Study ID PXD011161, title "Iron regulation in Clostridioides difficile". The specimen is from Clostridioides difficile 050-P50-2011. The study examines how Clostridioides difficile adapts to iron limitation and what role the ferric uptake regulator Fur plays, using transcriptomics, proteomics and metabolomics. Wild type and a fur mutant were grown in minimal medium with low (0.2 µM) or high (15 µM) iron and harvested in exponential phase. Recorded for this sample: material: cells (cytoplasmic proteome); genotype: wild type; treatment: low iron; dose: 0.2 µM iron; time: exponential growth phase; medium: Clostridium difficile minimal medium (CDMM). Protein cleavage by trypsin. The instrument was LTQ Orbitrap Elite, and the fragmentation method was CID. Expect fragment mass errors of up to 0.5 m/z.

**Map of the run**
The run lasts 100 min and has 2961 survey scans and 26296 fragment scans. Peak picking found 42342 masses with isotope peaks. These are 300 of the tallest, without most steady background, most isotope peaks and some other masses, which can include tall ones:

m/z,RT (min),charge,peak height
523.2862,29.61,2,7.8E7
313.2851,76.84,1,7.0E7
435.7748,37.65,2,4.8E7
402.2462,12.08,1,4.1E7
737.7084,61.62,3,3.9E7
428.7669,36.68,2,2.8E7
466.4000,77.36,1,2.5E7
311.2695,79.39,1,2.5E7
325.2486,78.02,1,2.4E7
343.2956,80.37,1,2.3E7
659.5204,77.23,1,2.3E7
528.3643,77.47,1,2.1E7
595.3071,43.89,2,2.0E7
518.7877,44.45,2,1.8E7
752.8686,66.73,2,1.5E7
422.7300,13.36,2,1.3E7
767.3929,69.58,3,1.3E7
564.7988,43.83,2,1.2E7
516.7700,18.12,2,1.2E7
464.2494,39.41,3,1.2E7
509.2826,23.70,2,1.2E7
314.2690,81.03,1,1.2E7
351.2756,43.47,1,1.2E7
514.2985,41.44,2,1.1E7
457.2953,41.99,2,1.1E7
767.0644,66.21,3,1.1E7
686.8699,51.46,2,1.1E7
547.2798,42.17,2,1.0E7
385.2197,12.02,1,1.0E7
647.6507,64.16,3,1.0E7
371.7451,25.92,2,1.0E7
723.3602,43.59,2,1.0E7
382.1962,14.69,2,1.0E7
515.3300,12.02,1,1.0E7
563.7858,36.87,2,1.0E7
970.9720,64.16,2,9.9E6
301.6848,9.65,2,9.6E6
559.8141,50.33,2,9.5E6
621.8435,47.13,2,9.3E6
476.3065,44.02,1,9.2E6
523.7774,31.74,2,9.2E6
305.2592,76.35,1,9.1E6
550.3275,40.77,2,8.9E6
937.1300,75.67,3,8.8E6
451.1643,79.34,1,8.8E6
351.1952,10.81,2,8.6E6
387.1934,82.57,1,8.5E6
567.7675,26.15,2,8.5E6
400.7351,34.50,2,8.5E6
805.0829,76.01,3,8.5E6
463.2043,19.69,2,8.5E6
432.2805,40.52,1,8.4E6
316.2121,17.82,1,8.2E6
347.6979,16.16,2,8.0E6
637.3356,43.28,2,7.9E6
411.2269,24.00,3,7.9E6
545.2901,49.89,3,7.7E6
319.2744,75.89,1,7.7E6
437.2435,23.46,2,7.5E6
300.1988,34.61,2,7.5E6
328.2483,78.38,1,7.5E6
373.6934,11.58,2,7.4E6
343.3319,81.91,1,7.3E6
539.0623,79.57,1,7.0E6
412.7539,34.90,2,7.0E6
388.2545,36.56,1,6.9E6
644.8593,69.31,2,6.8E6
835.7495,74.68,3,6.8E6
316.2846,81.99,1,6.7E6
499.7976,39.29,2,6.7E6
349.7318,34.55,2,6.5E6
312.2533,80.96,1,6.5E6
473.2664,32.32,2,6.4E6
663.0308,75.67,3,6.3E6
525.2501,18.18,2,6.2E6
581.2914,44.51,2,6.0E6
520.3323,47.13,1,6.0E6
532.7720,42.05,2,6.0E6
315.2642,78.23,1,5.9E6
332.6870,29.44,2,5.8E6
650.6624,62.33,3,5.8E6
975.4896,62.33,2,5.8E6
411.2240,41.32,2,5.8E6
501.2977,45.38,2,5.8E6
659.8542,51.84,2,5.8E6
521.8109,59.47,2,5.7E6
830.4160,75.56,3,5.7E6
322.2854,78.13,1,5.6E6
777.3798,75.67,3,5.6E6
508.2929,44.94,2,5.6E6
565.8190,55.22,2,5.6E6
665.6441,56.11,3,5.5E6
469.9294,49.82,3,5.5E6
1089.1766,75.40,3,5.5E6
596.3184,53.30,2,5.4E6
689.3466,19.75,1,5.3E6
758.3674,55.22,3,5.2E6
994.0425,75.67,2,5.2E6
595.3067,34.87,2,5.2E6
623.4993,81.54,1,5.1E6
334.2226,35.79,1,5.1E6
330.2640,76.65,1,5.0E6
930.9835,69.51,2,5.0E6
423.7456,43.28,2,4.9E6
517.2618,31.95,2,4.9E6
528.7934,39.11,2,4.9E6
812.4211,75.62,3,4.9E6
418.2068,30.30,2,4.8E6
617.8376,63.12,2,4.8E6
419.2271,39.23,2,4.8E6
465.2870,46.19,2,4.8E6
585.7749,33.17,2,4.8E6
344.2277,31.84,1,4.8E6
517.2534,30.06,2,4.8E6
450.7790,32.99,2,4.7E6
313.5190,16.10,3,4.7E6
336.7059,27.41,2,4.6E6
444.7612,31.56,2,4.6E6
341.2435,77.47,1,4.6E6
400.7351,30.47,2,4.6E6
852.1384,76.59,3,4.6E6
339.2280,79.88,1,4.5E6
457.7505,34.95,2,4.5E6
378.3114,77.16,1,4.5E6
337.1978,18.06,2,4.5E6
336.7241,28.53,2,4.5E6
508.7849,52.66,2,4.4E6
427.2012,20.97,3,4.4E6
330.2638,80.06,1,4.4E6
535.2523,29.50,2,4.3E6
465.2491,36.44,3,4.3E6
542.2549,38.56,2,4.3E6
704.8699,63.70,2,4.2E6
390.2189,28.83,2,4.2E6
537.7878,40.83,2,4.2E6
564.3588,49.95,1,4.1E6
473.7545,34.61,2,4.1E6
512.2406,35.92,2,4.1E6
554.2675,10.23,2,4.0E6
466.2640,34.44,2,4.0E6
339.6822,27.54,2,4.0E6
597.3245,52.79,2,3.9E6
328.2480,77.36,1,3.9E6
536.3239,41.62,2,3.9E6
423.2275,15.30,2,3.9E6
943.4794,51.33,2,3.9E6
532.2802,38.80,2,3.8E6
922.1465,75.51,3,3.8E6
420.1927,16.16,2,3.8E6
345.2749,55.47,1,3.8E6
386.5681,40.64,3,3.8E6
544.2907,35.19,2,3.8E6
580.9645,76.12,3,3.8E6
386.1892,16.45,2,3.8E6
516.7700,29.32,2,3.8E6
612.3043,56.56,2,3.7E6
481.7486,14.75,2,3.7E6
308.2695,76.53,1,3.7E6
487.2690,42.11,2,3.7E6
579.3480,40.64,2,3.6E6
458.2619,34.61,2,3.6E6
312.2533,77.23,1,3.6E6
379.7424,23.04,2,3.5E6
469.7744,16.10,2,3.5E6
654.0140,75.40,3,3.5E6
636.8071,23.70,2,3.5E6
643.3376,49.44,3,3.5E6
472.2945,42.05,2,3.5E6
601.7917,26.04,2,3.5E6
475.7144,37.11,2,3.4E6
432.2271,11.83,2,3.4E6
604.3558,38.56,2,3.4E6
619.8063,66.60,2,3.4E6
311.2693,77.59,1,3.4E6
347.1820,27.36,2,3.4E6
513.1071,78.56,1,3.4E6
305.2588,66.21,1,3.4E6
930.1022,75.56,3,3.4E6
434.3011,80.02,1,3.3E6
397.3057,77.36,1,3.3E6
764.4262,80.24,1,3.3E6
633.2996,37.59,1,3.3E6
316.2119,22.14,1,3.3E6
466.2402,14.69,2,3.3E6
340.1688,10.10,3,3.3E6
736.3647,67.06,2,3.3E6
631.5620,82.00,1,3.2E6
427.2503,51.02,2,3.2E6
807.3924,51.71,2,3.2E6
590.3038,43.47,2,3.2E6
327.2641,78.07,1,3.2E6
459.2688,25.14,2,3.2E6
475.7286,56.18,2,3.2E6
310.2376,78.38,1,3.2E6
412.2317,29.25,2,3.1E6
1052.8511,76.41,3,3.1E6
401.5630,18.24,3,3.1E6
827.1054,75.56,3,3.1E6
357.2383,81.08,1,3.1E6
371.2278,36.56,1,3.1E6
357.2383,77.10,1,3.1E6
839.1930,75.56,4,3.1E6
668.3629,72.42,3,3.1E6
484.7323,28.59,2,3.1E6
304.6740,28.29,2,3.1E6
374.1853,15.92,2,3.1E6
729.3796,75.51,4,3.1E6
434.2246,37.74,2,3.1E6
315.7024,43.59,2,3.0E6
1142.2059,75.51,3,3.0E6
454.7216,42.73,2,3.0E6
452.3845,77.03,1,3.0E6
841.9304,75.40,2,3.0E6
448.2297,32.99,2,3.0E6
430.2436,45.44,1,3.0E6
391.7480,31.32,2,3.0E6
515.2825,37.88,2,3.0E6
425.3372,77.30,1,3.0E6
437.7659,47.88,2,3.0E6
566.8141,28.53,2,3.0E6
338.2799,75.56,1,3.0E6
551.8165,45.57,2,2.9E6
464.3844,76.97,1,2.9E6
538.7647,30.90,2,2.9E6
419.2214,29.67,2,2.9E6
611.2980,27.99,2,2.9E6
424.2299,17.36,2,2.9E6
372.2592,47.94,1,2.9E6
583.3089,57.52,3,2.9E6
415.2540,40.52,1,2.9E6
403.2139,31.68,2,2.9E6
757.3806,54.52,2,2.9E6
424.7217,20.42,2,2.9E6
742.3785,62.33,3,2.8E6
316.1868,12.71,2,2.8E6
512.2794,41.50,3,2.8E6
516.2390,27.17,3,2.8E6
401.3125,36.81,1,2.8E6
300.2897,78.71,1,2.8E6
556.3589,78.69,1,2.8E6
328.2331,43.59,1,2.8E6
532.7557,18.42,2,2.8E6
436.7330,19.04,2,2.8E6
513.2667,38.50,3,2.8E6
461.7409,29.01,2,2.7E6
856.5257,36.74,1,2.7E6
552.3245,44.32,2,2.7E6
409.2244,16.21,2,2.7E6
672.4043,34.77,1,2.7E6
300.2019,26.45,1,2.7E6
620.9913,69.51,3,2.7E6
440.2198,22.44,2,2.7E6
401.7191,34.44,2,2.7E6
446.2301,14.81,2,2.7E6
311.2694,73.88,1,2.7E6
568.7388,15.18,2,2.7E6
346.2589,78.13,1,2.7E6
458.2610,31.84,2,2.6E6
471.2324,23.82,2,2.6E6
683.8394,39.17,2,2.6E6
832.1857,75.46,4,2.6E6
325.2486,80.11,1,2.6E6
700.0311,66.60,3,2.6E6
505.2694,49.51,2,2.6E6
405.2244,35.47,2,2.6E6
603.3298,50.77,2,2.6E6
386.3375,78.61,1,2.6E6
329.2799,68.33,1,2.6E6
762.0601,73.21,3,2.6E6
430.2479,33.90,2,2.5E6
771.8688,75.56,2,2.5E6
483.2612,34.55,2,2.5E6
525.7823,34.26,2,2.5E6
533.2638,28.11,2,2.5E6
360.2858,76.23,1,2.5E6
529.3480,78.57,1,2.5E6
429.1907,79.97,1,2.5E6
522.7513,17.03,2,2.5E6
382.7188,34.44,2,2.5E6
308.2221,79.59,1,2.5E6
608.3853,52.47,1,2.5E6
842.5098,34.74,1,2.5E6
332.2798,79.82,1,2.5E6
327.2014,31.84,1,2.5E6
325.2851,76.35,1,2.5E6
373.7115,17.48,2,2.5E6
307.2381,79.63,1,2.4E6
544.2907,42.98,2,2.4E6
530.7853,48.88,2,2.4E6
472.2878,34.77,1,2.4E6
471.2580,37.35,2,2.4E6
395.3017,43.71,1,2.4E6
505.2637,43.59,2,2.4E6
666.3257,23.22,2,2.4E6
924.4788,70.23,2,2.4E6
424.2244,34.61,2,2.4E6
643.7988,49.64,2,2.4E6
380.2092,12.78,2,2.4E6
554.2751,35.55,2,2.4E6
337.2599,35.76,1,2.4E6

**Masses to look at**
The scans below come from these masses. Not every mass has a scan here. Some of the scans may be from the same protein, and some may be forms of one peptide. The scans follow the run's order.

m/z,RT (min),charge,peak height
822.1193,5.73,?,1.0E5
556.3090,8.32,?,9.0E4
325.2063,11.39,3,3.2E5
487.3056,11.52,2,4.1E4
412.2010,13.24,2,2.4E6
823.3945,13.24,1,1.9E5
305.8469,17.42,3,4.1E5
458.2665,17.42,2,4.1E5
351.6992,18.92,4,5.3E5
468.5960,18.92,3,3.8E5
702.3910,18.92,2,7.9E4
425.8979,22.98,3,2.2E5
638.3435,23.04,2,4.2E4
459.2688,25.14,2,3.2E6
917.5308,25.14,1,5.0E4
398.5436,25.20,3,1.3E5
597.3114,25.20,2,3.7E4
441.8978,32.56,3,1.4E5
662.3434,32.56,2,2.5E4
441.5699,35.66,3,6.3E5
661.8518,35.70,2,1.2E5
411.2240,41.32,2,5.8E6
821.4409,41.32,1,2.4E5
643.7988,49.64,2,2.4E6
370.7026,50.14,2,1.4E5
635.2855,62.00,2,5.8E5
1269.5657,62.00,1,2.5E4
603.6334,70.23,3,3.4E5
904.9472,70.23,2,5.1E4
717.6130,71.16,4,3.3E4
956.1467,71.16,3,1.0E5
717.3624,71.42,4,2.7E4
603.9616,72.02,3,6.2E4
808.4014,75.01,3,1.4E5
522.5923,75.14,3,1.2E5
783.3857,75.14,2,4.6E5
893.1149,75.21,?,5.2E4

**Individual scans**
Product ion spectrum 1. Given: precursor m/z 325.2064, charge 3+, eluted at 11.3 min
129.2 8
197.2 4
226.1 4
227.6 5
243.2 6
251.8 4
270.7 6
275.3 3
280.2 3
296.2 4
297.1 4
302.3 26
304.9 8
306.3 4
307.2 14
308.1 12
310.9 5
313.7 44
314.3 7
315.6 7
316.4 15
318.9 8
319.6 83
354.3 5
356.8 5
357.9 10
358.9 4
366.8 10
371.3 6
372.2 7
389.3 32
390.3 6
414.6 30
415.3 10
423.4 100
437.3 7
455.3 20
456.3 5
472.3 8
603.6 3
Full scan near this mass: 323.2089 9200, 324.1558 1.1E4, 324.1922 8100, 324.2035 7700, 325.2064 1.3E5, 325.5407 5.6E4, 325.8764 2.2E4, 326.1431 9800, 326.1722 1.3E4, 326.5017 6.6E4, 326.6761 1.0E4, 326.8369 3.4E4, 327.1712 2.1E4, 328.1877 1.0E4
Annotation: 423.4 (y7++), 319.6 (prec-H2O+++), 389.3 (y3), 414.6 (b7++ or y7-H2O++), 302.3 (y5++), 455.3 (b4-NH3), 357.9 (y6-H2O++), 366.8 (y6++), 472.3 (b4), 390.3 (y3 isotope), 354.3 (b3-NH3), 456.3 (b4-NH3 isotope), 251.8 (y4++), 275.3 (y2)
Match: KIETLNKK
Match confidence: secure

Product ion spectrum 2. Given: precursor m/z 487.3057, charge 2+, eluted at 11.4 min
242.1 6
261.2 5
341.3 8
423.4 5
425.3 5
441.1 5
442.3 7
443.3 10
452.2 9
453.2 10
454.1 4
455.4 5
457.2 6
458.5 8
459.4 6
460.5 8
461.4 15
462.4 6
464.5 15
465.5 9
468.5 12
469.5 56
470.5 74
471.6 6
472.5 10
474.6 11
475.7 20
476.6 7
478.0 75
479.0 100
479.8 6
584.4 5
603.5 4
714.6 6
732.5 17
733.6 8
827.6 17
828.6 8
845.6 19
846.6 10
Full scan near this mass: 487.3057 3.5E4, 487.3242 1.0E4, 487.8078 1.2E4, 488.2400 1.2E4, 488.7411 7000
Annotation: 478.0 (prec-H2O++), 845.6 (y7), 732.5 (y6), 827.6 (b7), 472.5 (b4), 846.6 (y7 isotope), 733.6 (y6 isotope), 828.6 (b7 isotope), 242.1 (b2), 714.6 (y6-H2O), 455.4 (b4-NH3), 423.4 (y7++), 603.5 (y5)
Match: KIETLNKK
Match confidence: probable

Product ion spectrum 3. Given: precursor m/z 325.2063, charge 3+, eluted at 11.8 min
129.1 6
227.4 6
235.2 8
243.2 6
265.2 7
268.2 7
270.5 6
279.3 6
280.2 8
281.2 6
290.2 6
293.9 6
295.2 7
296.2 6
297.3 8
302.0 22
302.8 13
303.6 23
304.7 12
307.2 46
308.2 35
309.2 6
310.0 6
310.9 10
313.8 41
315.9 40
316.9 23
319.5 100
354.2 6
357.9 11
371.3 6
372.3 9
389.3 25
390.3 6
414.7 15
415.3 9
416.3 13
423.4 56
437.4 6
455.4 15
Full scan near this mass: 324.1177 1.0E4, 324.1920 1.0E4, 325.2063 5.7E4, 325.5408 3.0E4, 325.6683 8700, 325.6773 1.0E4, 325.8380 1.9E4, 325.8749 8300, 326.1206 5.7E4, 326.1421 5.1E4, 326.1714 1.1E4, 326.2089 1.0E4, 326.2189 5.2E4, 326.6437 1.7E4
Annotation: 319.5 (prec-H2O+++), 423.4 (y7++), 389.3 (y3), 357.9 (y6-H2O++), 372.3 (y3-NH3), 354.2 (b3-NH3), 390.3 (y3 isotope)
Match: KIETLNKK
Match confidence: probable

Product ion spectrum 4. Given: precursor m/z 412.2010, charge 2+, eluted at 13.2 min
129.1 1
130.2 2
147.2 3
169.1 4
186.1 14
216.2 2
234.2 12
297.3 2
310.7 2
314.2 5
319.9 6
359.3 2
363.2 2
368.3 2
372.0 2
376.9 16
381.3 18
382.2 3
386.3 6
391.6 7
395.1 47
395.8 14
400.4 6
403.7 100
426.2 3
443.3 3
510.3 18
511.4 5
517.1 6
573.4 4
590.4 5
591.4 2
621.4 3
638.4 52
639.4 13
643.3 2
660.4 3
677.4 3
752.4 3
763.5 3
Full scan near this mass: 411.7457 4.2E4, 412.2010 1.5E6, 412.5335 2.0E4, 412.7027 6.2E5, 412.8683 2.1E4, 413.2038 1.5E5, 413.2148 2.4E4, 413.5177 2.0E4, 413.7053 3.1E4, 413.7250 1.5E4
Annotation: 638.4 (y5), 510.3 (y4), 381.3 (y3), 376.9 (y6++), 186.1 (b2), 639.4 (y5 isotope), 234.2 (y2), 319.9 (y5++), 590.4 (b5), 314.2 (b3), 511.4 (y4 isotope), 169.1 (b2-NH3), 573.4 (b5-NH3), 426.2 (b4-NH3), 147.2 (y1), 660.4 (b6-NH3), 752.4 (y6), 382.2 (y3 isotope), 621.4 (y5-NH3), 443.3 (b4), 677.4 (b6), 591.4 (b5 isotope), 363.2 (y3-H2O), 130.2 (y1-NH3), 129.1 (y1-H2O)
Match: ANQEFSK
Match confidence: secure

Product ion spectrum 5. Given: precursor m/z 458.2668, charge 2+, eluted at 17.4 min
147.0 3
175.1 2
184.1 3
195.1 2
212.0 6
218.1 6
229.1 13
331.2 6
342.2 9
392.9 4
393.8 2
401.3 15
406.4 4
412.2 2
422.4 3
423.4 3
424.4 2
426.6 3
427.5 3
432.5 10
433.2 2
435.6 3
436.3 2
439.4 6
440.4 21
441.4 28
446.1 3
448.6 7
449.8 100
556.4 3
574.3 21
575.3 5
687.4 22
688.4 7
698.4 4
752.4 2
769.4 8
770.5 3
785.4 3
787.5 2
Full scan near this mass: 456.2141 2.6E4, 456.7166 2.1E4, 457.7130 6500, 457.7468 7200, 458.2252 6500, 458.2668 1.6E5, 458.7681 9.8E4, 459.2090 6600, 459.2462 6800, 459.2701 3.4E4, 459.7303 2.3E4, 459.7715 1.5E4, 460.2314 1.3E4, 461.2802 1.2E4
Annotation: 441.4 (y4-H2O), 687.4 (y6), 574.3 (y5), 401.3 (y7++), 229.1 (b2), 342.2 (b3), 769.4 (b7), 688.4 (y6 isotope), 331.2 (y3), 212.0 (b2-NH3), 218.1 (y2), 575.3 (y5 isotope), 698.4 (b6), 147.0 (y1), 770.5 (b7 isotope), 556.4 (y5-H2O), 752.4 (b7-NH3)
Match: NNIDKIAK
Match confidence: secure

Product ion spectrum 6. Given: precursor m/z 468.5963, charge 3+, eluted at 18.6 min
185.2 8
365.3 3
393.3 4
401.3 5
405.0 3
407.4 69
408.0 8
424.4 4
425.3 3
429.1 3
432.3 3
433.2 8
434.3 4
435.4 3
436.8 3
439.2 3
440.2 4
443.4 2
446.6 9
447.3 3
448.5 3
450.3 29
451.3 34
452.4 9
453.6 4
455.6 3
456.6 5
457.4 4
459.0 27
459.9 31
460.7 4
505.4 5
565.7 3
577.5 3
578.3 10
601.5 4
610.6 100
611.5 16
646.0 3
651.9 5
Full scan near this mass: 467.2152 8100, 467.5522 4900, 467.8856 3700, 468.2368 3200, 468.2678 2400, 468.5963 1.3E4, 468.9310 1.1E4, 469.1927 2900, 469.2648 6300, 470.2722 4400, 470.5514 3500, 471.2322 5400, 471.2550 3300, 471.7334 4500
Annotation: 610.6 (y11++), 407.4 (y11+++), 450.3 (b9++), 185.2 (b2), 505.4 (y4), 365.3 (b4-H2O), 646.0 (y12++)
Match: IAPTISTSKDDKK
Match confidence: probable

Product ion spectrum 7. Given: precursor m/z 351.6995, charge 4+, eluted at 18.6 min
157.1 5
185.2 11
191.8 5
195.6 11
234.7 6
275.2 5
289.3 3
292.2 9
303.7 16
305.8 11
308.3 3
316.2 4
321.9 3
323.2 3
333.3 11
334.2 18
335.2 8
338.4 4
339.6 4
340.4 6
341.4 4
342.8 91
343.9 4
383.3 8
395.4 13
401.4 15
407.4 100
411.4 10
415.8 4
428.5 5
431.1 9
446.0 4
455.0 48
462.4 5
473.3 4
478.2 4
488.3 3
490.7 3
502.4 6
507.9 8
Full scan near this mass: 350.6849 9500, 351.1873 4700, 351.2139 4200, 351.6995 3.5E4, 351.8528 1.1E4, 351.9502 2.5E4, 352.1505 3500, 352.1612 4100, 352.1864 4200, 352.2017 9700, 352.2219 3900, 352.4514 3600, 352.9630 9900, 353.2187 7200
Annotation: 407.4 (y11+++), 342.8 (b7++), 455.0 (y8++), 303.7 (y8+++), 195.6 (y3++), 185.2 (b2), 411.4 (y7++), 431.1 (y12+++), 292.2 (b6++), 383.3 (b4), 275.2 (y2)
Match: IAPTISTSKDDKK
Match confidence: secure

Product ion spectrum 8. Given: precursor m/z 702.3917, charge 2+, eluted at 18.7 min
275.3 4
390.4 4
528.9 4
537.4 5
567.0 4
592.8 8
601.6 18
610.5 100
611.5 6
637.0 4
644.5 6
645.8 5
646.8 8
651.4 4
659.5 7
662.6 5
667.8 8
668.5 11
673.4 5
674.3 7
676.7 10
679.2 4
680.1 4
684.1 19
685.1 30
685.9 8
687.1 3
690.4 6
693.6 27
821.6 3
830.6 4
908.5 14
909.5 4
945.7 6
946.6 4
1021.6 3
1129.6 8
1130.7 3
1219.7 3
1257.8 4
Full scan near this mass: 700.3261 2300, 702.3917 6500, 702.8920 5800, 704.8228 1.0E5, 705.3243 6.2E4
Annotation: 610.5 (y11++), 693.6 (prec-H2O++), 601.6 (y11-H2O++), 908.5 (y8), 1129.6 (b11), 645.8 (y12++), 275.3 (y2), 390.4 (y3), 1257.8 (b12), 909.5 (y8 isotope), 821.6 (y7), 1021.6 (y9), 1219.7 (y11), 1130.7 (b11 isotope)
Match: IAPTISTSKDDKK
Match confidence: secure

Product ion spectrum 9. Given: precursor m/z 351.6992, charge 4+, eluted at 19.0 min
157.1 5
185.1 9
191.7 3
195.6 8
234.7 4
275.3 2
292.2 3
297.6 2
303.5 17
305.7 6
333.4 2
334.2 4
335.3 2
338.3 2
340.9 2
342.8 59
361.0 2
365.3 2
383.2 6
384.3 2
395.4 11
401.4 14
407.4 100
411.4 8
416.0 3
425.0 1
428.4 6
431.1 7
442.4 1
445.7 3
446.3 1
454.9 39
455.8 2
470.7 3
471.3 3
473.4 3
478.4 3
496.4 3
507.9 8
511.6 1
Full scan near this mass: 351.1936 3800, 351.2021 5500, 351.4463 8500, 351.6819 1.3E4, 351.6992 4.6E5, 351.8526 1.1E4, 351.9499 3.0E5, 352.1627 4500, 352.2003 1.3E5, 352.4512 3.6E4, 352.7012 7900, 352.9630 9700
The same precursor as scan 7 and at about the same time. Recurring here: scan 7's b2, b4, b7++, y3++, y7++, y8++, y8+++ and y11+++.
Annotation: 407.4 (y11+++), 342.8 (b7++), 454.9 (y8++), 303.5 (y8+++), 185.1 (b2), 507.9 (b10++), 195.6 (y3++), 411.4 (y7++), 383.2 (b4), 496.4 (b5), 478.4 (b5-H2O), 384.3 (b4 isotope)
Match: IAPTISTSKDDKK
Match confidence: secure

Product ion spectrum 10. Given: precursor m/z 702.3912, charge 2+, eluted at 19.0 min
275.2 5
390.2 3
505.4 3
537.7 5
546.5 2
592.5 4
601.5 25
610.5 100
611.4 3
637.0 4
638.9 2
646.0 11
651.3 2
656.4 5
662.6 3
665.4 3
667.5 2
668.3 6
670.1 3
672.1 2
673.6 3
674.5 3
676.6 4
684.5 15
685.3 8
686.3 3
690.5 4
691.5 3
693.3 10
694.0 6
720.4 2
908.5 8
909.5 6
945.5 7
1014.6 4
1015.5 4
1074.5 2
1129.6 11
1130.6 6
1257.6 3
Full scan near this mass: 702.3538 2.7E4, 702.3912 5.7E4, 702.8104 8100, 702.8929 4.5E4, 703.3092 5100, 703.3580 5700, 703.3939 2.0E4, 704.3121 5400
The same neutral mass as scan 6, in a different charge state and at about the same time. Shared peaks include scan 6's y4, y11++ and y12++.
Annotation: 610.5 (y11++), 601.5 (y11-H2O++), 684.5 (b7), 646.0 (y12++), 1129.6 (b11), 693.3 (prec-H2O++), 908.5 (y8), 1130.6 (b11 isotope), 909.5 (y8 isotope), 275.2 (y2), 656.4 (a7), 1014.6 (b10), 1257.6 (b12), 505.4 (y4), 390.2 (y3), 720.4 (y6)
Match: IAPTISTSKDDKK
Match confidence: secure

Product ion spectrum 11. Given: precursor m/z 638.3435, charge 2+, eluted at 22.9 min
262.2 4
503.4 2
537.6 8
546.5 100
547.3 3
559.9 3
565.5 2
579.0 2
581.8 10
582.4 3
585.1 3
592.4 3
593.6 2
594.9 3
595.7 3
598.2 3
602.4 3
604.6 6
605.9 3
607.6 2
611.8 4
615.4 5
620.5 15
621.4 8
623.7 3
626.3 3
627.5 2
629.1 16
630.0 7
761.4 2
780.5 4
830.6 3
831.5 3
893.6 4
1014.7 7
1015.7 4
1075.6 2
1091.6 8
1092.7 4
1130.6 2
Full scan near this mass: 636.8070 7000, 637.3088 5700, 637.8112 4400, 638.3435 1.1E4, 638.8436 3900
Against scan 10, the neutral mass is about 128.10 Da lighter. The peaks in common include that scan's b10. Moved by the same mass, divided by the ion's charge: that scan's y3 to 262.2 (y2 here), y6 to 592.4 (y5 here), y8 to 780.5 (y7 here), y11++ to 546.5 (y10++ here), y12++ to 581.8 (y11++ here).
Annotation: 546.5 (y10++), 629.1 (prec-H2O++), 581.8 (y11++), 1091.6 (y10), 1014.7 (b10), 262.2 (y2), 1092.7 (y10 isotope), 780.5 (y7), 893.6 (y8), 1015.7 (b10 isotope), 592.4 (y5), 565.5 (b6-H2O)
Match: IAPTISTSKDDK
Match confidence: secure

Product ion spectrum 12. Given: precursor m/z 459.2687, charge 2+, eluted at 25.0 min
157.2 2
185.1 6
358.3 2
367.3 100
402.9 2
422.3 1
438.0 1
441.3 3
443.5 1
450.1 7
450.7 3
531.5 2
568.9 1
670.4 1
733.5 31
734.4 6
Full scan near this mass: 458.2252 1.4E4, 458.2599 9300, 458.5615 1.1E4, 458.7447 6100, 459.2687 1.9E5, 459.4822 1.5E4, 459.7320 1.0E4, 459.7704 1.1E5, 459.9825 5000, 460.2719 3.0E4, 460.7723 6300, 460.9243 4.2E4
Against scan 11, the neutral mass is about 358.15 Da lighter. Shifted by that mass, divided by the ion's charge: that scan's y10 to 733.5 (y7 here), y10++ to 367.3 (y7++ here), y11++ to 402.9 (y8++ here).
Annotation: 367.3 (y7++), 733.5 (y7), 734.4 (y7 isotope), 185.1 (b2), 402.9 (y8++)
Match: IAPTISTSK
Match confidence: probable

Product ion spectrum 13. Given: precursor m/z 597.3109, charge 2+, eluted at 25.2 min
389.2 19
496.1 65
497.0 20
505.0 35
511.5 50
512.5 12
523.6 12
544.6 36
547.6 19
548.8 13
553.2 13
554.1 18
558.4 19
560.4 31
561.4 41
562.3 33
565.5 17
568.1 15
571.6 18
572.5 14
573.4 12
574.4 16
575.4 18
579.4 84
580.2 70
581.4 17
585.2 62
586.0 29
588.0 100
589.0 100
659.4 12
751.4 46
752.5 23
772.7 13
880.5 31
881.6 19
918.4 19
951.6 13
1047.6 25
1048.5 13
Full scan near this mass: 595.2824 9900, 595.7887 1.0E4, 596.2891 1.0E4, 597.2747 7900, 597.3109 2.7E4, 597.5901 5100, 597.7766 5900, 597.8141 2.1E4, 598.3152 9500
Compared with scan 4, this peptide measures about 370.22 Da heavier. Moved by the same mass, divided by the ion's charge: scan 4's b6 to 1047.6 (b9 here), y3 to 751.4 (y6 here), y4 to 880.5 (y7 here), y5++ to 505.0 (y8++ here).
Annotation: 588.0 (prec-H2O++), 751.4 (y6), 505.0 (y8++), 880.5 (y7), 1047.6 (b9), 752.5 (y6 isotope), 389.2 (y3), 918.4 (b8), 881.6 (y7 isotope), 1048.5 (b9 isotope)
Match: ANQEFSKIEK
Match confidence: secure

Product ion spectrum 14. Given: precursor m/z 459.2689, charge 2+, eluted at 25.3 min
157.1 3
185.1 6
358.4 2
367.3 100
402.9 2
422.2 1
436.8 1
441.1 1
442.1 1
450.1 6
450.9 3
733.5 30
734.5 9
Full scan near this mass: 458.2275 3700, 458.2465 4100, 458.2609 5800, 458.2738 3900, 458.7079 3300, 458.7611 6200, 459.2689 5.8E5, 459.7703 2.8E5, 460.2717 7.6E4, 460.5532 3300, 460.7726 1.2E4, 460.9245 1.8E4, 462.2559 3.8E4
Same precursor as scan 12 and at about the same time. The peaks in common include scan 12's b2, y7 and y7++.
Annotation: 367.3 (y7++), 733.5 (y7), 734.5 (y7 isotope), 185.1 (b2), 450.1 (prec-H2O++), 157.1 (a2), 358.4 (y7-H2O++)
Match: IAPTISTSK
Match confidence: probable

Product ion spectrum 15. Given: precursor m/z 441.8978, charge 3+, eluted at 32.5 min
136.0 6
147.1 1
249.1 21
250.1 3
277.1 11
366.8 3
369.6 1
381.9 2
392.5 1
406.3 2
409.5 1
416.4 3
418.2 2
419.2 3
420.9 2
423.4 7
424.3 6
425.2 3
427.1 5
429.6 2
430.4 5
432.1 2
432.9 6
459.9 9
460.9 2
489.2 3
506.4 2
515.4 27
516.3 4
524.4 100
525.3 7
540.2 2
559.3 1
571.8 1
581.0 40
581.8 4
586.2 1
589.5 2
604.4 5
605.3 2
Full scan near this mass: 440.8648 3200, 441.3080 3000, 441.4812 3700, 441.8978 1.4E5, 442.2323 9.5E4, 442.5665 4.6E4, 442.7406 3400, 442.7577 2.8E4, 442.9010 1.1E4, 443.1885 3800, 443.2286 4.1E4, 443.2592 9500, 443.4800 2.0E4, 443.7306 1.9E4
Annotation: 524.4 (y9++), 581.0 (y10++), 515.4 (y9-H2O++), 249.1 (a2), 277.1 (b2), 459.9 (y8++), 604.4 (y5), 366.8 (y6++), 489.2 (y4), 416.4 (y7++), 589.5 (b10++), 418.2 (b7++), 406.3 (b3), 605.3 (y5 isotope)
Match: YLESVKN[Deamidated]NIDK
Match confidence: probable
Could also be: YLESVKNN[Deamidated]IDK (outside chance)
The site of the modification is ambiguous.

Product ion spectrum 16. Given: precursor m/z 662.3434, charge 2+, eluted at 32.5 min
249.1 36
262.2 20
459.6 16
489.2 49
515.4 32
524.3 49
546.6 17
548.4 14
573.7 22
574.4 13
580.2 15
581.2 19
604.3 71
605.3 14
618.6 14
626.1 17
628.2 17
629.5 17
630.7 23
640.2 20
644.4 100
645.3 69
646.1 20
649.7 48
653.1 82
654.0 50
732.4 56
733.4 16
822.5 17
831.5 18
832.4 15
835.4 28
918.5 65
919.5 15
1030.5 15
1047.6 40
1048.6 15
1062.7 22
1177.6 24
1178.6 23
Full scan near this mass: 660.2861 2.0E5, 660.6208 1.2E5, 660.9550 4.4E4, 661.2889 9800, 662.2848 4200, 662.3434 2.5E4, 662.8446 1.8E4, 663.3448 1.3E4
Same neutral mass as scan 15, in a different charge state and at about the same time. The peaks in common include that scan's y4, y5 and y9++.
Annotation: 653.1 (prec-H2O++), 604.3 (y5), 918.5 (y8), 732.4 (y6), 524.3 (y9++), 489.2 (y4), 1047.6 (y9), 249.1 (a2), 835.4 (b7), 1177.6 (b10), 1062.7 (b9), 262.2 (y2), 831.5 (y7), 733.4 (y6 isotope), 1048.6 (y9 isotope), 919.5 (y8 isotope), 1030.5 (y9-NH3), 605.3 (y5 isotope), 574.4 (b5-H2O)
Match: YLESVKN[Deamidated]NIDK
Match confidence: secure

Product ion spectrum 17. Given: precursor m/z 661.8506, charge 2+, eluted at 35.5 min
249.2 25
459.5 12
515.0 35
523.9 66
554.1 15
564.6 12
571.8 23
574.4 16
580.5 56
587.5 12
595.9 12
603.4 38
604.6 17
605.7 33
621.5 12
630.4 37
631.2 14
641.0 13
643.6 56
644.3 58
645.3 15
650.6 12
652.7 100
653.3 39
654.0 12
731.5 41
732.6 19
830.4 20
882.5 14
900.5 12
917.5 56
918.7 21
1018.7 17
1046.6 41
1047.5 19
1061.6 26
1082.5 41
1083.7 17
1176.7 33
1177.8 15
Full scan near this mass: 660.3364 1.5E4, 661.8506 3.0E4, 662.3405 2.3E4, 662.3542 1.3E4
Relative to scan 15, this peptide measures about 0.98 Da lighter. The peaks in common include that scan's y8++, y9++ and y10++.
Annotation: 652.7 (prec-H2O++), 523.9 (y9++), 580.5 (y10++), 917.5 (y8), 731.5 (y6), 1046.6 (y9), 603.4 (y5), 1176.7 (b10), 1061.6 (b9), 249.2 (a2), 918.7 (y8 isotope), 830.4 (y7), 732.6 (y6 isotope), 1047.5 (y9 isotope), 604.6 (y5 isotope), 574.4 (b5-H2O), 1177.8 (b10 isotope), 459.5 (y8++), 900.5 (y8-NH3)
Match: YLESVKNNIDK
Match confidence: secure

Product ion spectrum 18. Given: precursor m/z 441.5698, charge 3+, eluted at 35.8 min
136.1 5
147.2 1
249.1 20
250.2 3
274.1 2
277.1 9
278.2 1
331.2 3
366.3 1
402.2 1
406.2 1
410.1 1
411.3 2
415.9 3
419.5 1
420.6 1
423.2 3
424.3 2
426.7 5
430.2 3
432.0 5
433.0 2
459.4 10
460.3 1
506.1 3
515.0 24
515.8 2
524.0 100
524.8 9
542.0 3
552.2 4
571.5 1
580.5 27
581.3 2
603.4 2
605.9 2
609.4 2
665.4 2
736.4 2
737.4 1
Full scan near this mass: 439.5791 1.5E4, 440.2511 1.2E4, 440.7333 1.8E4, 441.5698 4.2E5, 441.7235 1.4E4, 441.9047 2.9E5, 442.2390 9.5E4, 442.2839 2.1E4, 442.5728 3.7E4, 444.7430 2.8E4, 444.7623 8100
The same neutral mass as scan 17, at another charge and at about the same time. The peaks in common include scan 17's y8++, y9++ and y10++.
Annotation: 524.0 (y9++), 580.5 (y10++), 515.0 (y9-H2O++), 249.1 (a2), 459.4 (y8++), 277.1 (b2), 415.9 (y7++)
Match: YLESVKNNIDK
Match confidence: secure

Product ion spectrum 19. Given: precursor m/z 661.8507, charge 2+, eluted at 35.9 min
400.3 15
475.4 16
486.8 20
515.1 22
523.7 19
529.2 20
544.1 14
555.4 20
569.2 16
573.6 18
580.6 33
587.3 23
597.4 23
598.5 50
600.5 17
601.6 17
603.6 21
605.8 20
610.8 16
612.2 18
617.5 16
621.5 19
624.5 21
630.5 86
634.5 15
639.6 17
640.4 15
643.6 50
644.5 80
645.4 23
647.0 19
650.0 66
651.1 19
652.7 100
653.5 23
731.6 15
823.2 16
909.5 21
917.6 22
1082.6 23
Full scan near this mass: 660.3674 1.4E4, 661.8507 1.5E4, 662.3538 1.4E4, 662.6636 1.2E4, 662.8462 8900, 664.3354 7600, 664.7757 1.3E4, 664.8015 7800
The same precursor as scan 17 and at about the same time. Shared peaks include scan 17's y6, y8, y9++ and y10++.
Annotation: 652.7 (prec-H2O++), 580.6 (y10++), 917.6 (y8), 523.7 (y9++), 731.6 (y6)
Match: YLESVKNNIDK
Match confidence: secure

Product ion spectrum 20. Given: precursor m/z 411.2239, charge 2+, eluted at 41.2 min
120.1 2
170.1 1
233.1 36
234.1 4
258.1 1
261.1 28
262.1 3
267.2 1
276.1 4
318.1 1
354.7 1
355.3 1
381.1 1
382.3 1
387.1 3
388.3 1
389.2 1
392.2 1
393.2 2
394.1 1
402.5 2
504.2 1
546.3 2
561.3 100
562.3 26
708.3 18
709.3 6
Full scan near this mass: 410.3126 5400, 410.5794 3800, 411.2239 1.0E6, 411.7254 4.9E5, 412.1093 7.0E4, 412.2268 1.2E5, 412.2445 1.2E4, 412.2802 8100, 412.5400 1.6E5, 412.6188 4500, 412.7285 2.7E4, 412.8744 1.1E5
Annotation: 561.3 (y5), 233.1 (a2), 261.1 (b2), 562.3 (y5 isotope), 708.3 (y6), 709.3 (y6 isotope), 276.1 (y2), 387.1 (y3-H2O), 120.1 (F immonium), 546.3 (b5)
Match: IFGVEEK
Match confidence: secure

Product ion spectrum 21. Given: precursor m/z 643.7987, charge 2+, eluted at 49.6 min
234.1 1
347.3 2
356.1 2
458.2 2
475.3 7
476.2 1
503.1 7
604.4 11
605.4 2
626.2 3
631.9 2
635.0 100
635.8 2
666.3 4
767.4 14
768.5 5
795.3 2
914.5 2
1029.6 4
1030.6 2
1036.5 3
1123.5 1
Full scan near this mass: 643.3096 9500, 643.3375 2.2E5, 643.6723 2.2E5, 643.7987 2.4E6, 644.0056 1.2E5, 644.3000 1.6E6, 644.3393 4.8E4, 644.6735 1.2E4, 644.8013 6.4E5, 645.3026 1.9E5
Annotation: 635.0 (prec-H2O++), 767.4 (y6), 604.4 (y5), 475.3 (y4), 503.1 (b4-NH3), 768.5 (y6 isotope), 666.3 (b5-NH3), 1029.6 (y8), 1036.5 (b8-NH3), 795.3 (b6-NH3), 356.1 (b3-NH3), 914.5 (y7), 605.4 (y5 isotope), 1030.6 (y8 isotope), 347.3 (y3), 234.1 (y2), 1123.5 (b9-NH3), 476.2 (y4 isotope)
Match: QEDFYEQLSK
Match confidence: secure

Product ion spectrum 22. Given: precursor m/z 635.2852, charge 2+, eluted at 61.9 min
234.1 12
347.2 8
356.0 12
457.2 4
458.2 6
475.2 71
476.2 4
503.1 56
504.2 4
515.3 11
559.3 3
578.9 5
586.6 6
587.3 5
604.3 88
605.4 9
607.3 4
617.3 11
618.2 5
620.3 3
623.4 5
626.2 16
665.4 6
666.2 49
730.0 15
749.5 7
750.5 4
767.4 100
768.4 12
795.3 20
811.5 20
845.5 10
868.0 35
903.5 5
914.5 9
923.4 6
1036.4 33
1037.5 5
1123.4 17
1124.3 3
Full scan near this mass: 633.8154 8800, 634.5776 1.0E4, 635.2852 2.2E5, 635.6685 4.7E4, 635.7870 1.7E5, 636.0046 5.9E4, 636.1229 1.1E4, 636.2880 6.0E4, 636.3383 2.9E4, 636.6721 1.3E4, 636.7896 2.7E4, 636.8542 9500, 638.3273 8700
Compared with scan 21, the neutral mass is about 17.03 Da lighter. The peaks in common include scan 21's y2, y3, y4, y5, y6 and y7.
Annotation: 767.4 (y6), 604.3 (y5), 475.2 (y4), 503.1 (b4), 666.2 (b5), 1036.4 (b8), 795.3 (b6), 1123.4 (b9), 626.2 (prec-H2O++), 234.1 (y2), 356.0 (b3), 768.4 (y6 isotope), 515.3 (y8++), 914.5 (y7), 605.4 (y5 isotope), 347.2 (y3), 749.5 (y6-H2O), 923.4 (b7), 458.2 (y4-NH3), 1037.5 (b8 isotope), 476.2 (y4 isotope), 750.5 (y6-H2O isotope), 457.2 (y4-H2O), 504.2 (b4 isotope), 1124.3 (b9 isotope)
Match: [Gln->pyro-Glu]-QEDFYEQLSK
Match confidence: secure

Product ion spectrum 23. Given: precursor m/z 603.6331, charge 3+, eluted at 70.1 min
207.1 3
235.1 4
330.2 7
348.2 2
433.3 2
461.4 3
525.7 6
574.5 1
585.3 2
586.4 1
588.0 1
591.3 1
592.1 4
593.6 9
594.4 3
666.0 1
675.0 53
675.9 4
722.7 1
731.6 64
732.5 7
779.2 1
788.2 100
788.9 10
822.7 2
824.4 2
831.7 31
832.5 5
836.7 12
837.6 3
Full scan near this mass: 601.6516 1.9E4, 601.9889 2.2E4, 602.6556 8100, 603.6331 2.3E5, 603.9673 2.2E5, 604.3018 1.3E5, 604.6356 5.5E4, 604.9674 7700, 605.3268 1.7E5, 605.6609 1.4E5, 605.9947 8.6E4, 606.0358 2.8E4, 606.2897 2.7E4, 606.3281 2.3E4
Annotation: 788.2 (y13++), 731.6 (y12++), 675.0 (y11++), 831.7 (y14++), 593.6 (y10++), 330.2 (b3-H2O), 525.7 (y13+++), 235.1 (b2), 207.1 (a2), 461.4 (b4), 348.2 (b3)
Match: FSILYNSFGFENKDK
Match confidence: probable

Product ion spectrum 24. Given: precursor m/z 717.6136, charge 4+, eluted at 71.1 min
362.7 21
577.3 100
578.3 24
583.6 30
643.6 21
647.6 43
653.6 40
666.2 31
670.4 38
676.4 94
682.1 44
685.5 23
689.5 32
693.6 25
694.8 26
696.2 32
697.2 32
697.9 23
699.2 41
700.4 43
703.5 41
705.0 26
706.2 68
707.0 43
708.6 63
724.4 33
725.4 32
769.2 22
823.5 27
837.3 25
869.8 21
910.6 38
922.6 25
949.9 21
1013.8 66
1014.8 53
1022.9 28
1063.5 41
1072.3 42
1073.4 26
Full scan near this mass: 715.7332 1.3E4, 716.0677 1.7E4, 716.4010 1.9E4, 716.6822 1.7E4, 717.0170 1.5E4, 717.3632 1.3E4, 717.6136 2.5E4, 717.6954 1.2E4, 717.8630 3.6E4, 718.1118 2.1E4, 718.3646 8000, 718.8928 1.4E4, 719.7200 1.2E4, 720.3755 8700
Annotation: 577.3 (y5), 1072.3 (b20++), 910.6 (y8), 724.4 (y6), 666.2 (b12++), 1022.9 (b19++), 823.5 (y7), 837.3 (b15++), 922.6 (b17++), 578.3 (y5 isotope), 769.2 (y14++), 362.7 (y6++), 949.9 (y17++)
Match: VTDKNLNALTIM[Oxidation]VNEGNLSVFGEESR at M+1
Match confidence: favoured

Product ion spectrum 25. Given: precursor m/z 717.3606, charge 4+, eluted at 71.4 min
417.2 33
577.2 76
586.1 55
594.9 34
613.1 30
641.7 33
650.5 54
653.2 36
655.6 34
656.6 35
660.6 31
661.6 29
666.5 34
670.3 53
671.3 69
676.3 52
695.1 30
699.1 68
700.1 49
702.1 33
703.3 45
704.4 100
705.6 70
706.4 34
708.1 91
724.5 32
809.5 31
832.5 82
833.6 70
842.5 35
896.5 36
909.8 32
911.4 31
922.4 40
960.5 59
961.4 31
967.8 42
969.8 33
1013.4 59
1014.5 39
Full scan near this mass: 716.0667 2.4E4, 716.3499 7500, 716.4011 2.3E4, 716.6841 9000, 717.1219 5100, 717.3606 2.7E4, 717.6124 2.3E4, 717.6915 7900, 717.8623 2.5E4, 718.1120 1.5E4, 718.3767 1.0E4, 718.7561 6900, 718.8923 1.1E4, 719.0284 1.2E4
Annotation: 577.2 (y5), 671.3 (b6), 922.4 (b17++), 842.5 (y15++), 724.5 (y6)
Match: VTDKNLNALTIM[Oxidation]VNEGNLSVFGEESR
Match confidence: uncertain

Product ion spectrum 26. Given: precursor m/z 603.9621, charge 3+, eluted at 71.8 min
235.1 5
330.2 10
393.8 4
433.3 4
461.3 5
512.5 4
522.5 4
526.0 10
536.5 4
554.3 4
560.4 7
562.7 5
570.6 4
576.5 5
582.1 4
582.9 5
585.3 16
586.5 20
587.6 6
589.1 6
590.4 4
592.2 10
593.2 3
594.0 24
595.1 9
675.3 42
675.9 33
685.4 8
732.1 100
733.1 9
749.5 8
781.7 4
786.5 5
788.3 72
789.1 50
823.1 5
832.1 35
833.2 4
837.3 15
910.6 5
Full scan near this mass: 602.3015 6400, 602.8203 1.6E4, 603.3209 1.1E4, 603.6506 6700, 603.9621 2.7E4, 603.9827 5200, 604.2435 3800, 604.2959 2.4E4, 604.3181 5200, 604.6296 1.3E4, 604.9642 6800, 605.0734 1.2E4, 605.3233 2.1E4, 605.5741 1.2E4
Compared with scan 23, the neutral mass is about 0.99 Da heavier. Recurring here: scan 23's b2, b4, y10++, y11++, y12++, y13++, y13+++ and y14++.
Annotation: 732.1 (y12++), 788.3 (y13++), 675.3 (y11++), 832.1 (y14++), 594.0 (y10++), 837.3 (y7), 526.0 (y13+++), 330.2 (b3-H2O), 235.1 (b2), 461.3 (b4), 536.5 (y9++)
Match: FSILYN[Deamidated]SFGFENKDK
Match confidence: favoured
Could also be: FSILYNSFGFEN[Deamidated]KDK (outside chance)
The site of the modification is ambiguous.

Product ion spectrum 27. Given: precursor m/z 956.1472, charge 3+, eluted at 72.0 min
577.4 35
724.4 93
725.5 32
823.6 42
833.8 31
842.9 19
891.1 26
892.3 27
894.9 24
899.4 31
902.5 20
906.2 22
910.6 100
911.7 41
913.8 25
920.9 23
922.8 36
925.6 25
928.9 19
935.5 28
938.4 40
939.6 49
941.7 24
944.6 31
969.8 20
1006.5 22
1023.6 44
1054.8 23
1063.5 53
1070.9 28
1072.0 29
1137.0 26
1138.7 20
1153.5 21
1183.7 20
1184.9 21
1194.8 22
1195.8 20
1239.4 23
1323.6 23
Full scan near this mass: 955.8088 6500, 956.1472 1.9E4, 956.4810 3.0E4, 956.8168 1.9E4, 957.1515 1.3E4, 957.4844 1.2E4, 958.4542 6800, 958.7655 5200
Annotation: 910.6 (y8), 724.4 (y6), 1023.6 (y9), 823.6 (y7), 911.7 (y8 isotope), 922.8 (b17++), 577.4 (y5), 725.5 (y6 isotope), 899.4 (y16++), 1072.0 (b20++), 1070.9 (b10), 1137.0 (b21-H2O++), 913.8 (b17-H2O++), 1323.6 (y12), 1006.5 (y18++), 1194.8 (y11), 1183.7 (b11), 969.8 (b9), 1195.8 (y11 isotope), 842.9 (y15++)
Match: VTDKNLNALTIM[Oxidation]VNEGNLSVFGEESR
Match confidence: probable

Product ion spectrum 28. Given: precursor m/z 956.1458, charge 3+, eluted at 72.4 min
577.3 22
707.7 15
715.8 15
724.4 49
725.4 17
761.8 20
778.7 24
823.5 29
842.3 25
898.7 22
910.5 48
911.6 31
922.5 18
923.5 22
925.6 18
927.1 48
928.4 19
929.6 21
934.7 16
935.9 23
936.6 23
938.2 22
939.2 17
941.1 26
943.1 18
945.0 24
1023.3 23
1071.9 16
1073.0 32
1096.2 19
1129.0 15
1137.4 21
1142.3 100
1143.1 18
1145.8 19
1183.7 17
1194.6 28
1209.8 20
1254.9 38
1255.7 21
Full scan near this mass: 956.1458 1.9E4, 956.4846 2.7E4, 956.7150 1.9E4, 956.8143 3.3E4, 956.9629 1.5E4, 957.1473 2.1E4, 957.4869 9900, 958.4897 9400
The same precursor as scan 27 and at about the same time. Recurring here: that scan's b11, b17++, y5, y6, y7, y8 and y11.
Annotation: 724.4 (y6), 910.5 (y8), 911.6 (y8 isotope), 823.5 (y7), 1194.6 (y11), 842.3 (y15++), 577.3 (y5), 1145.8 (b21++), 922.5 (b17++), 1183.7 (b11), 725.4 (y6 isotope)
Match: VTDKNLNALTIM[Oxidation]VNEGNLSVFGEESR
Match confidence: probable

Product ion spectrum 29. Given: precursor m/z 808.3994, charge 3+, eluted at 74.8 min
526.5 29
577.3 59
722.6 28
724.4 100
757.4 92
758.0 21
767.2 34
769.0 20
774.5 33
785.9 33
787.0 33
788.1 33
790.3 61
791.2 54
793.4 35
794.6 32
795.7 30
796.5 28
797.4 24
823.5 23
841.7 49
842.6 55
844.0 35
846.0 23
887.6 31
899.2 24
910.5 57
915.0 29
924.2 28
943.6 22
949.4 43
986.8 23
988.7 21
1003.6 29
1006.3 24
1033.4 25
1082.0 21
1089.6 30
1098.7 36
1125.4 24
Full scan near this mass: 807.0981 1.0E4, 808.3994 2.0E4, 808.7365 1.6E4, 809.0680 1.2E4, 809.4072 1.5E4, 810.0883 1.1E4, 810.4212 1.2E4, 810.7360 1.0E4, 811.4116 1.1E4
Relative to scan 28, the neutral mass is about 443.24 Da lighter. Recurring here: that scan's y5, y6, y7, y8 and y15++. Shifted by that mass, divided by the ion's charge: that scan's b21++ to 924.2 (b17++ here).
Annotation: 724.4 (y6), 757.4 (b14++), 577.3 (y5), 910.5 (y8), 842.6 (y15++), 949.4 (y17++), 1098.7 (y20++), 887.6 (b8), 1089.6 (y20-H2O++), 526.5 (b5), 915.0 (b17-H2O++), 924.2 (b17++), 722.6 (b7-H2O), 899.2 (y16++), 1125.4 (b21++), 1006.3 (y18++), 823.5 (y7), 943.6 (b18-H2O++), 1082.0 (b20++), 769.0 (y14++)
Match: NLNALTIM[Oxidation]VNEGNLSVFGEESR
Match confidence: secure

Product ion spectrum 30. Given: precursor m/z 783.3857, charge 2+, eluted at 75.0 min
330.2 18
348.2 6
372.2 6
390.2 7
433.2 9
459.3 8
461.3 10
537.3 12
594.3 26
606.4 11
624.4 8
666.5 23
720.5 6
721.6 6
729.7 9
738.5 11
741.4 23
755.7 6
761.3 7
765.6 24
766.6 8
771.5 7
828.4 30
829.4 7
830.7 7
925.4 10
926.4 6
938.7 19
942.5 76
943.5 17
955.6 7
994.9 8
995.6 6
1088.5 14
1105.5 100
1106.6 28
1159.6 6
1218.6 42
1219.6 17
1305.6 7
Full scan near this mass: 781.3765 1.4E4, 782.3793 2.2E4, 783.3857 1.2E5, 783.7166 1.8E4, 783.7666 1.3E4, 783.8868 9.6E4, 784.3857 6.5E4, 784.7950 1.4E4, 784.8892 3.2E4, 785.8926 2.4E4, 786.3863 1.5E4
Relative to scan 23, this peptide measures about 243.12 Da lighter. The peaks in common include scan 23's b3 and b4. Moved by the same mass, divided by the ion's charge: that scan's y13++ to 666.5 (y11++ here).
Annotation: 1105.5 (y9), 942.5 (y8), 1218.6 (y10), 828.4 (y7), 1106.6 (y9 isotope), 594.3 (y5), 741.4 (y6), 666.5 (y11++), 330.2 (b3-H2O), 943.5 (y8 isotope), 1219.6 (y10 isotope), 1088.5 (y9-NH3), 537.3 (y4), 606.4 (b5-H2O), 738.5 (b6), 925.4 (y8-NH3), 461.3 (b4), 433.2 (a4), 624.4 (b5), 955.6 (b8-NH3), 390.2 (y3), 1305.6 (b11), 829.4 (y7 isotope), 1159.6 (b10-NH3), 720.5 (b6-H2O), 926.4 (y8-NH3 isotope), 348.2 (b3), 372.2 (y3-H2O)
Match: FSILYNSFGFENK
Match confidence: secure

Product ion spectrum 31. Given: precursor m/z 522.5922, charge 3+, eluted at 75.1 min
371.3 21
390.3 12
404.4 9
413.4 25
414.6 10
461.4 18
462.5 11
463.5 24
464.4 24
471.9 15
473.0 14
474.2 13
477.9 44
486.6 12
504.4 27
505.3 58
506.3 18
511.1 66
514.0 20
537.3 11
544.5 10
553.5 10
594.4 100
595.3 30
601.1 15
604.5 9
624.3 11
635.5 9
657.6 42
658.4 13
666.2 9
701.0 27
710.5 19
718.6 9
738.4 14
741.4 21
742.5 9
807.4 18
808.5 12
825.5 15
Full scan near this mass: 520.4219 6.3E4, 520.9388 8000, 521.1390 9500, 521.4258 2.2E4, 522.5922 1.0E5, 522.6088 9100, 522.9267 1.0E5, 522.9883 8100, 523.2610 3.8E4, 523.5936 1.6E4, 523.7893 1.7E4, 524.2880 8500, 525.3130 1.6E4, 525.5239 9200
Same neutral mass as scan 30, at another charge and at about the same time. Recurring here: that scan's b4, b5, b6, y3, y4, y5 and y6.
Annotation: 594.4 (y5), 477.9 (b8-H2O++), 595.3 (y5 isotope), 413.4 (b7++), 741.4 (y6), 371.3 (y6++), 807.4 (b7-H2O), 461.4 (b4), 471.9 (y8++), 825.5 (b7), 738.4 (b6), 390.3 (y3), 808.5 (b7-H2O isotope), 537.3 (y4), 624.3 (b5), 553.5 (y9++), 742.5 (y6 isotope)
Match: FSILYNSFGFENK
Match confidence: secure

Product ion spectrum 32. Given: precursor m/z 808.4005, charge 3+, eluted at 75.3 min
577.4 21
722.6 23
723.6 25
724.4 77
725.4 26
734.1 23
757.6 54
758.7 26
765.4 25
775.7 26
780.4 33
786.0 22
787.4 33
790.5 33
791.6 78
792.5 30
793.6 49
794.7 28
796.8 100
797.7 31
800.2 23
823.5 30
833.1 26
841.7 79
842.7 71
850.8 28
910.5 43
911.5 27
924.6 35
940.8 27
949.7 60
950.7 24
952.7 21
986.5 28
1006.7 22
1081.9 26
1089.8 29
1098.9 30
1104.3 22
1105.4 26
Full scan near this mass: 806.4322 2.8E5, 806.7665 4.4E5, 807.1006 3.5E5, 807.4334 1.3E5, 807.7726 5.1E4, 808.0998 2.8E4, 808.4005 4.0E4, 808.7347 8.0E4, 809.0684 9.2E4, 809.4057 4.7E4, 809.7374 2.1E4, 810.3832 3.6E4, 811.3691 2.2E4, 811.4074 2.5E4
The same precursor as scan 29 and at about the same time. The peaks in common include that scan's b14++, b20++, y5, y6, y7, y8, y17++ and y20++.
Annotation: 724.4 (y6), 949.7 (y17++), 757.6 (b14++), 910.5 (y8), 823.5 (y7), 1098.9 (y20++), 986.5 (b9), 850.8 (b16++), 911.5 (y8 isotope), 1081.9 (b20++), 725.4 (y6 isotope), 722.6 (b7-H2O), 577.4 (y5), 952.7 (b18++)
Match: NLNALTIM[Oxidation]VNEGNLSVFGEESR
Match confidence: probable

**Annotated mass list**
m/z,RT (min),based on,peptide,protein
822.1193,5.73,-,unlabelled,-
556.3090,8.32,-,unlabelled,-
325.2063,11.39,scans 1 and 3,KIETLNKK,"ABC-type transport system, iron-family extracellular substrate-binding protein (Q186K4)"
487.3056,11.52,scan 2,KIETLNKK,"ABC-type transport system, iron-family extracellular substrate-binding protein (Q186K4)"
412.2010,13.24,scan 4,ANQEFSK,"ABC-type transport system, iron-family extracellular substrate-binding protein (Q186K4)"
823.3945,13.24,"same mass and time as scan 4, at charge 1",ANQEFSK,"ABC-type transport system, iron-family extracellular substrate-binding protein (Q186K4)"
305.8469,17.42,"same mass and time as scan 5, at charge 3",NNIDKIAK,"ABC-type transport system, iron-family extracellular substrate-binding protein (Q186K4)"
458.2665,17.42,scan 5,NNIDKIAK,"ABC-type transport system, iron-family extracellular substrate-binding protein (Q186K4)"
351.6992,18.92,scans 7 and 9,IAPTISTSKDDKK,"ABC-type transport system, iron-family extracellular substrate-binding protein (Q186K4)"
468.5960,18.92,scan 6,IAPTISTSKDDKK,"ABC-type transport system, iron-family extracellular substrate-binding protein (Q186K4)"
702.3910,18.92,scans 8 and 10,IAPTISTSKDDKK,"ABC-type transport system, iron-family extracellular substrate-binding protein (Q186K4)"
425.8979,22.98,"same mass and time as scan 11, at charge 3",IAPTISTSKDDK,"ABC-type transport system, iron-family extracellular substrate-binding protein (Q186K4)"
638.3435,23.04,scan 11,IAPTISTSKDDK,"ABC-type transport system, iron-family extracellular substrate-binding protein (Q186K4)"
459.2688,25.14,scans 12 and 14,IAPTISTSK,"ABC-type transport system, iron-family extracellular substrate-binding protein (Q186K4)"
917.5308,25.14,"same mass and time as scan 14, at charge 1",IAPTISTSK,"ABC-type transport system, iron-family extracellular substrate-binding protein (Q186K4)"
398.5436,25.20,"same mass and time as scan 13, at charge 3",ANQEFSKIEK,"ABC-type transport system, iron-family extracellular substrate-binding protein (Q186K4)"
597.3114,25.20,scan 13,ANQEFSKIEK,"ABC-type transport system, iron-family extracellular substrate-binding protein (Q186K4)"
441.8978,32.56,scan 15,YLESVKN[Deamidated]NIDK (site uncertain),"ABC-type transport system, iron-family extracellular substrate-binding protein (Q186K4)"
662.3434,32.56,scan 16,YLESVKN[Deamidated]NIDK,"ABC-type transport system, iron-family extracellular substrate-binding protein (Q186K4)"
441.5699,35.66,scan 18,YLESVKNNIDK,"ABC-type transport system, iron-family extracellular substrate-binding protein (Q186K4)"
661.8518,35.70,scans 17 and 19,YLESVKNNIDK,"ABC-type transport system, iron-family extracellular substrate-binding protein (Q186K4)"
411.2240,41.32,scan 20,IFGVEEK,"ABC-type transport system, iron-family extracellular substrate-binding protein (Q186K4)"
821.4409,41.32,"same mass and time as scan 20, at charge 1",IFGVEEK,"ABC-type transport system, iron-family extracellular substrate-binding protein (Q186K4)"
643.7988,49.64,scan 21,QEDFYEQLSK,"ABC-type transport system, iron-family extracellular substrate-binding protein (Q186K4)"
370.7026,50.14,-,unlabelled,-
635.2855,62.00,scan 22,[Gln->pyro-Glu]-QEDFYEQLSK,"ABC-type transport system, iron-family extracellular substrate-binding protein (Q186K4)"
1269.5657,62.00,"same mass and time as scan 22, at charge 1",[Gln->pyro-Glu]-QEDFYEQLSK,"ABC-type transport system, iron-family extracellular substrate-binding protein (Q186K4)"
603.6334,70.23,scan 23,FSILYNSFGFENKDK,"ABC-type transport system, iron-family extracellular substrate-binding protein (Q186K4)"
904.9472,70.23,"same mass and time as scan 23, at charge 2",FSILYNSFGFENKDK,"ABC-type transport system, iron-family extracellular substrate-binding protein (Q186K4)"
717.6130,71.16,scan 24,VTDKNLNALTIM[Oxidation]VNEGNLSVFGEESR at M+1 (uncertain),"ABC-type transport system, iron-family extracellular substrate-binding protein (Q186K4), if the peptide is right"
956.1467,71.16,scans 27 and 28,VTDKNLNALTIM[Oxidation]VNEGNLSVFGEESR,"ABC-type transport system, iron-family extracellular substrate-binding protein (Q186K4)"
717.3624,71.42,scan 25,VTDKNLNALTIM[Oxidation]VNEGNLSVFGEESR (uncertain),"ABC-type transport system, iron-family extracellular substrate-binding protein (Q186K4), if the peptide is right"
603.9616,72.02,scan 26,FSILYN[Deamidated]SFGFENKDK (site uncertain),"ABC-type transport system, iron-family extracellular substrate-binding protein (Q186K4)"
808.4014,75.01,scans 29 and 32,NLNALTIM[Oxidation]VNEGNLSVFGEESR,"ABC-type transport system, iron-family extracellular substrate-binding protein (Q186K4)"
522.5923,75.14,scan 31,FSILYNSFGFENK,"ABC-type transport system, iron-family extracellular substrate-binding protein (Q186K4)"
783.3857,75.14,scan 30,FSILYNSFGFENK,"ABC-type transport system, iron-family extracellular substrate-binding protein (Q186K4)"
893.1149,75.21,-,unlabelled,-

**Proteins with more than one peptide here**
- Scans 1, 2, 3, 4, 5, 6, 7, 8, 9, 10, 11, 12, 13, 14, 15, 16, 17, 18, 19, 20, 21, 22, 23, 26, 27, 28, 29, 30, 31 and 32: 14 peptides of ABC-type transport system, iron-family extracellular substrate-binding protein (CD630_16500, Q186K4). These scans cover residues 126-228 of its 321 residues. Scans 24 and 25 may belong here too.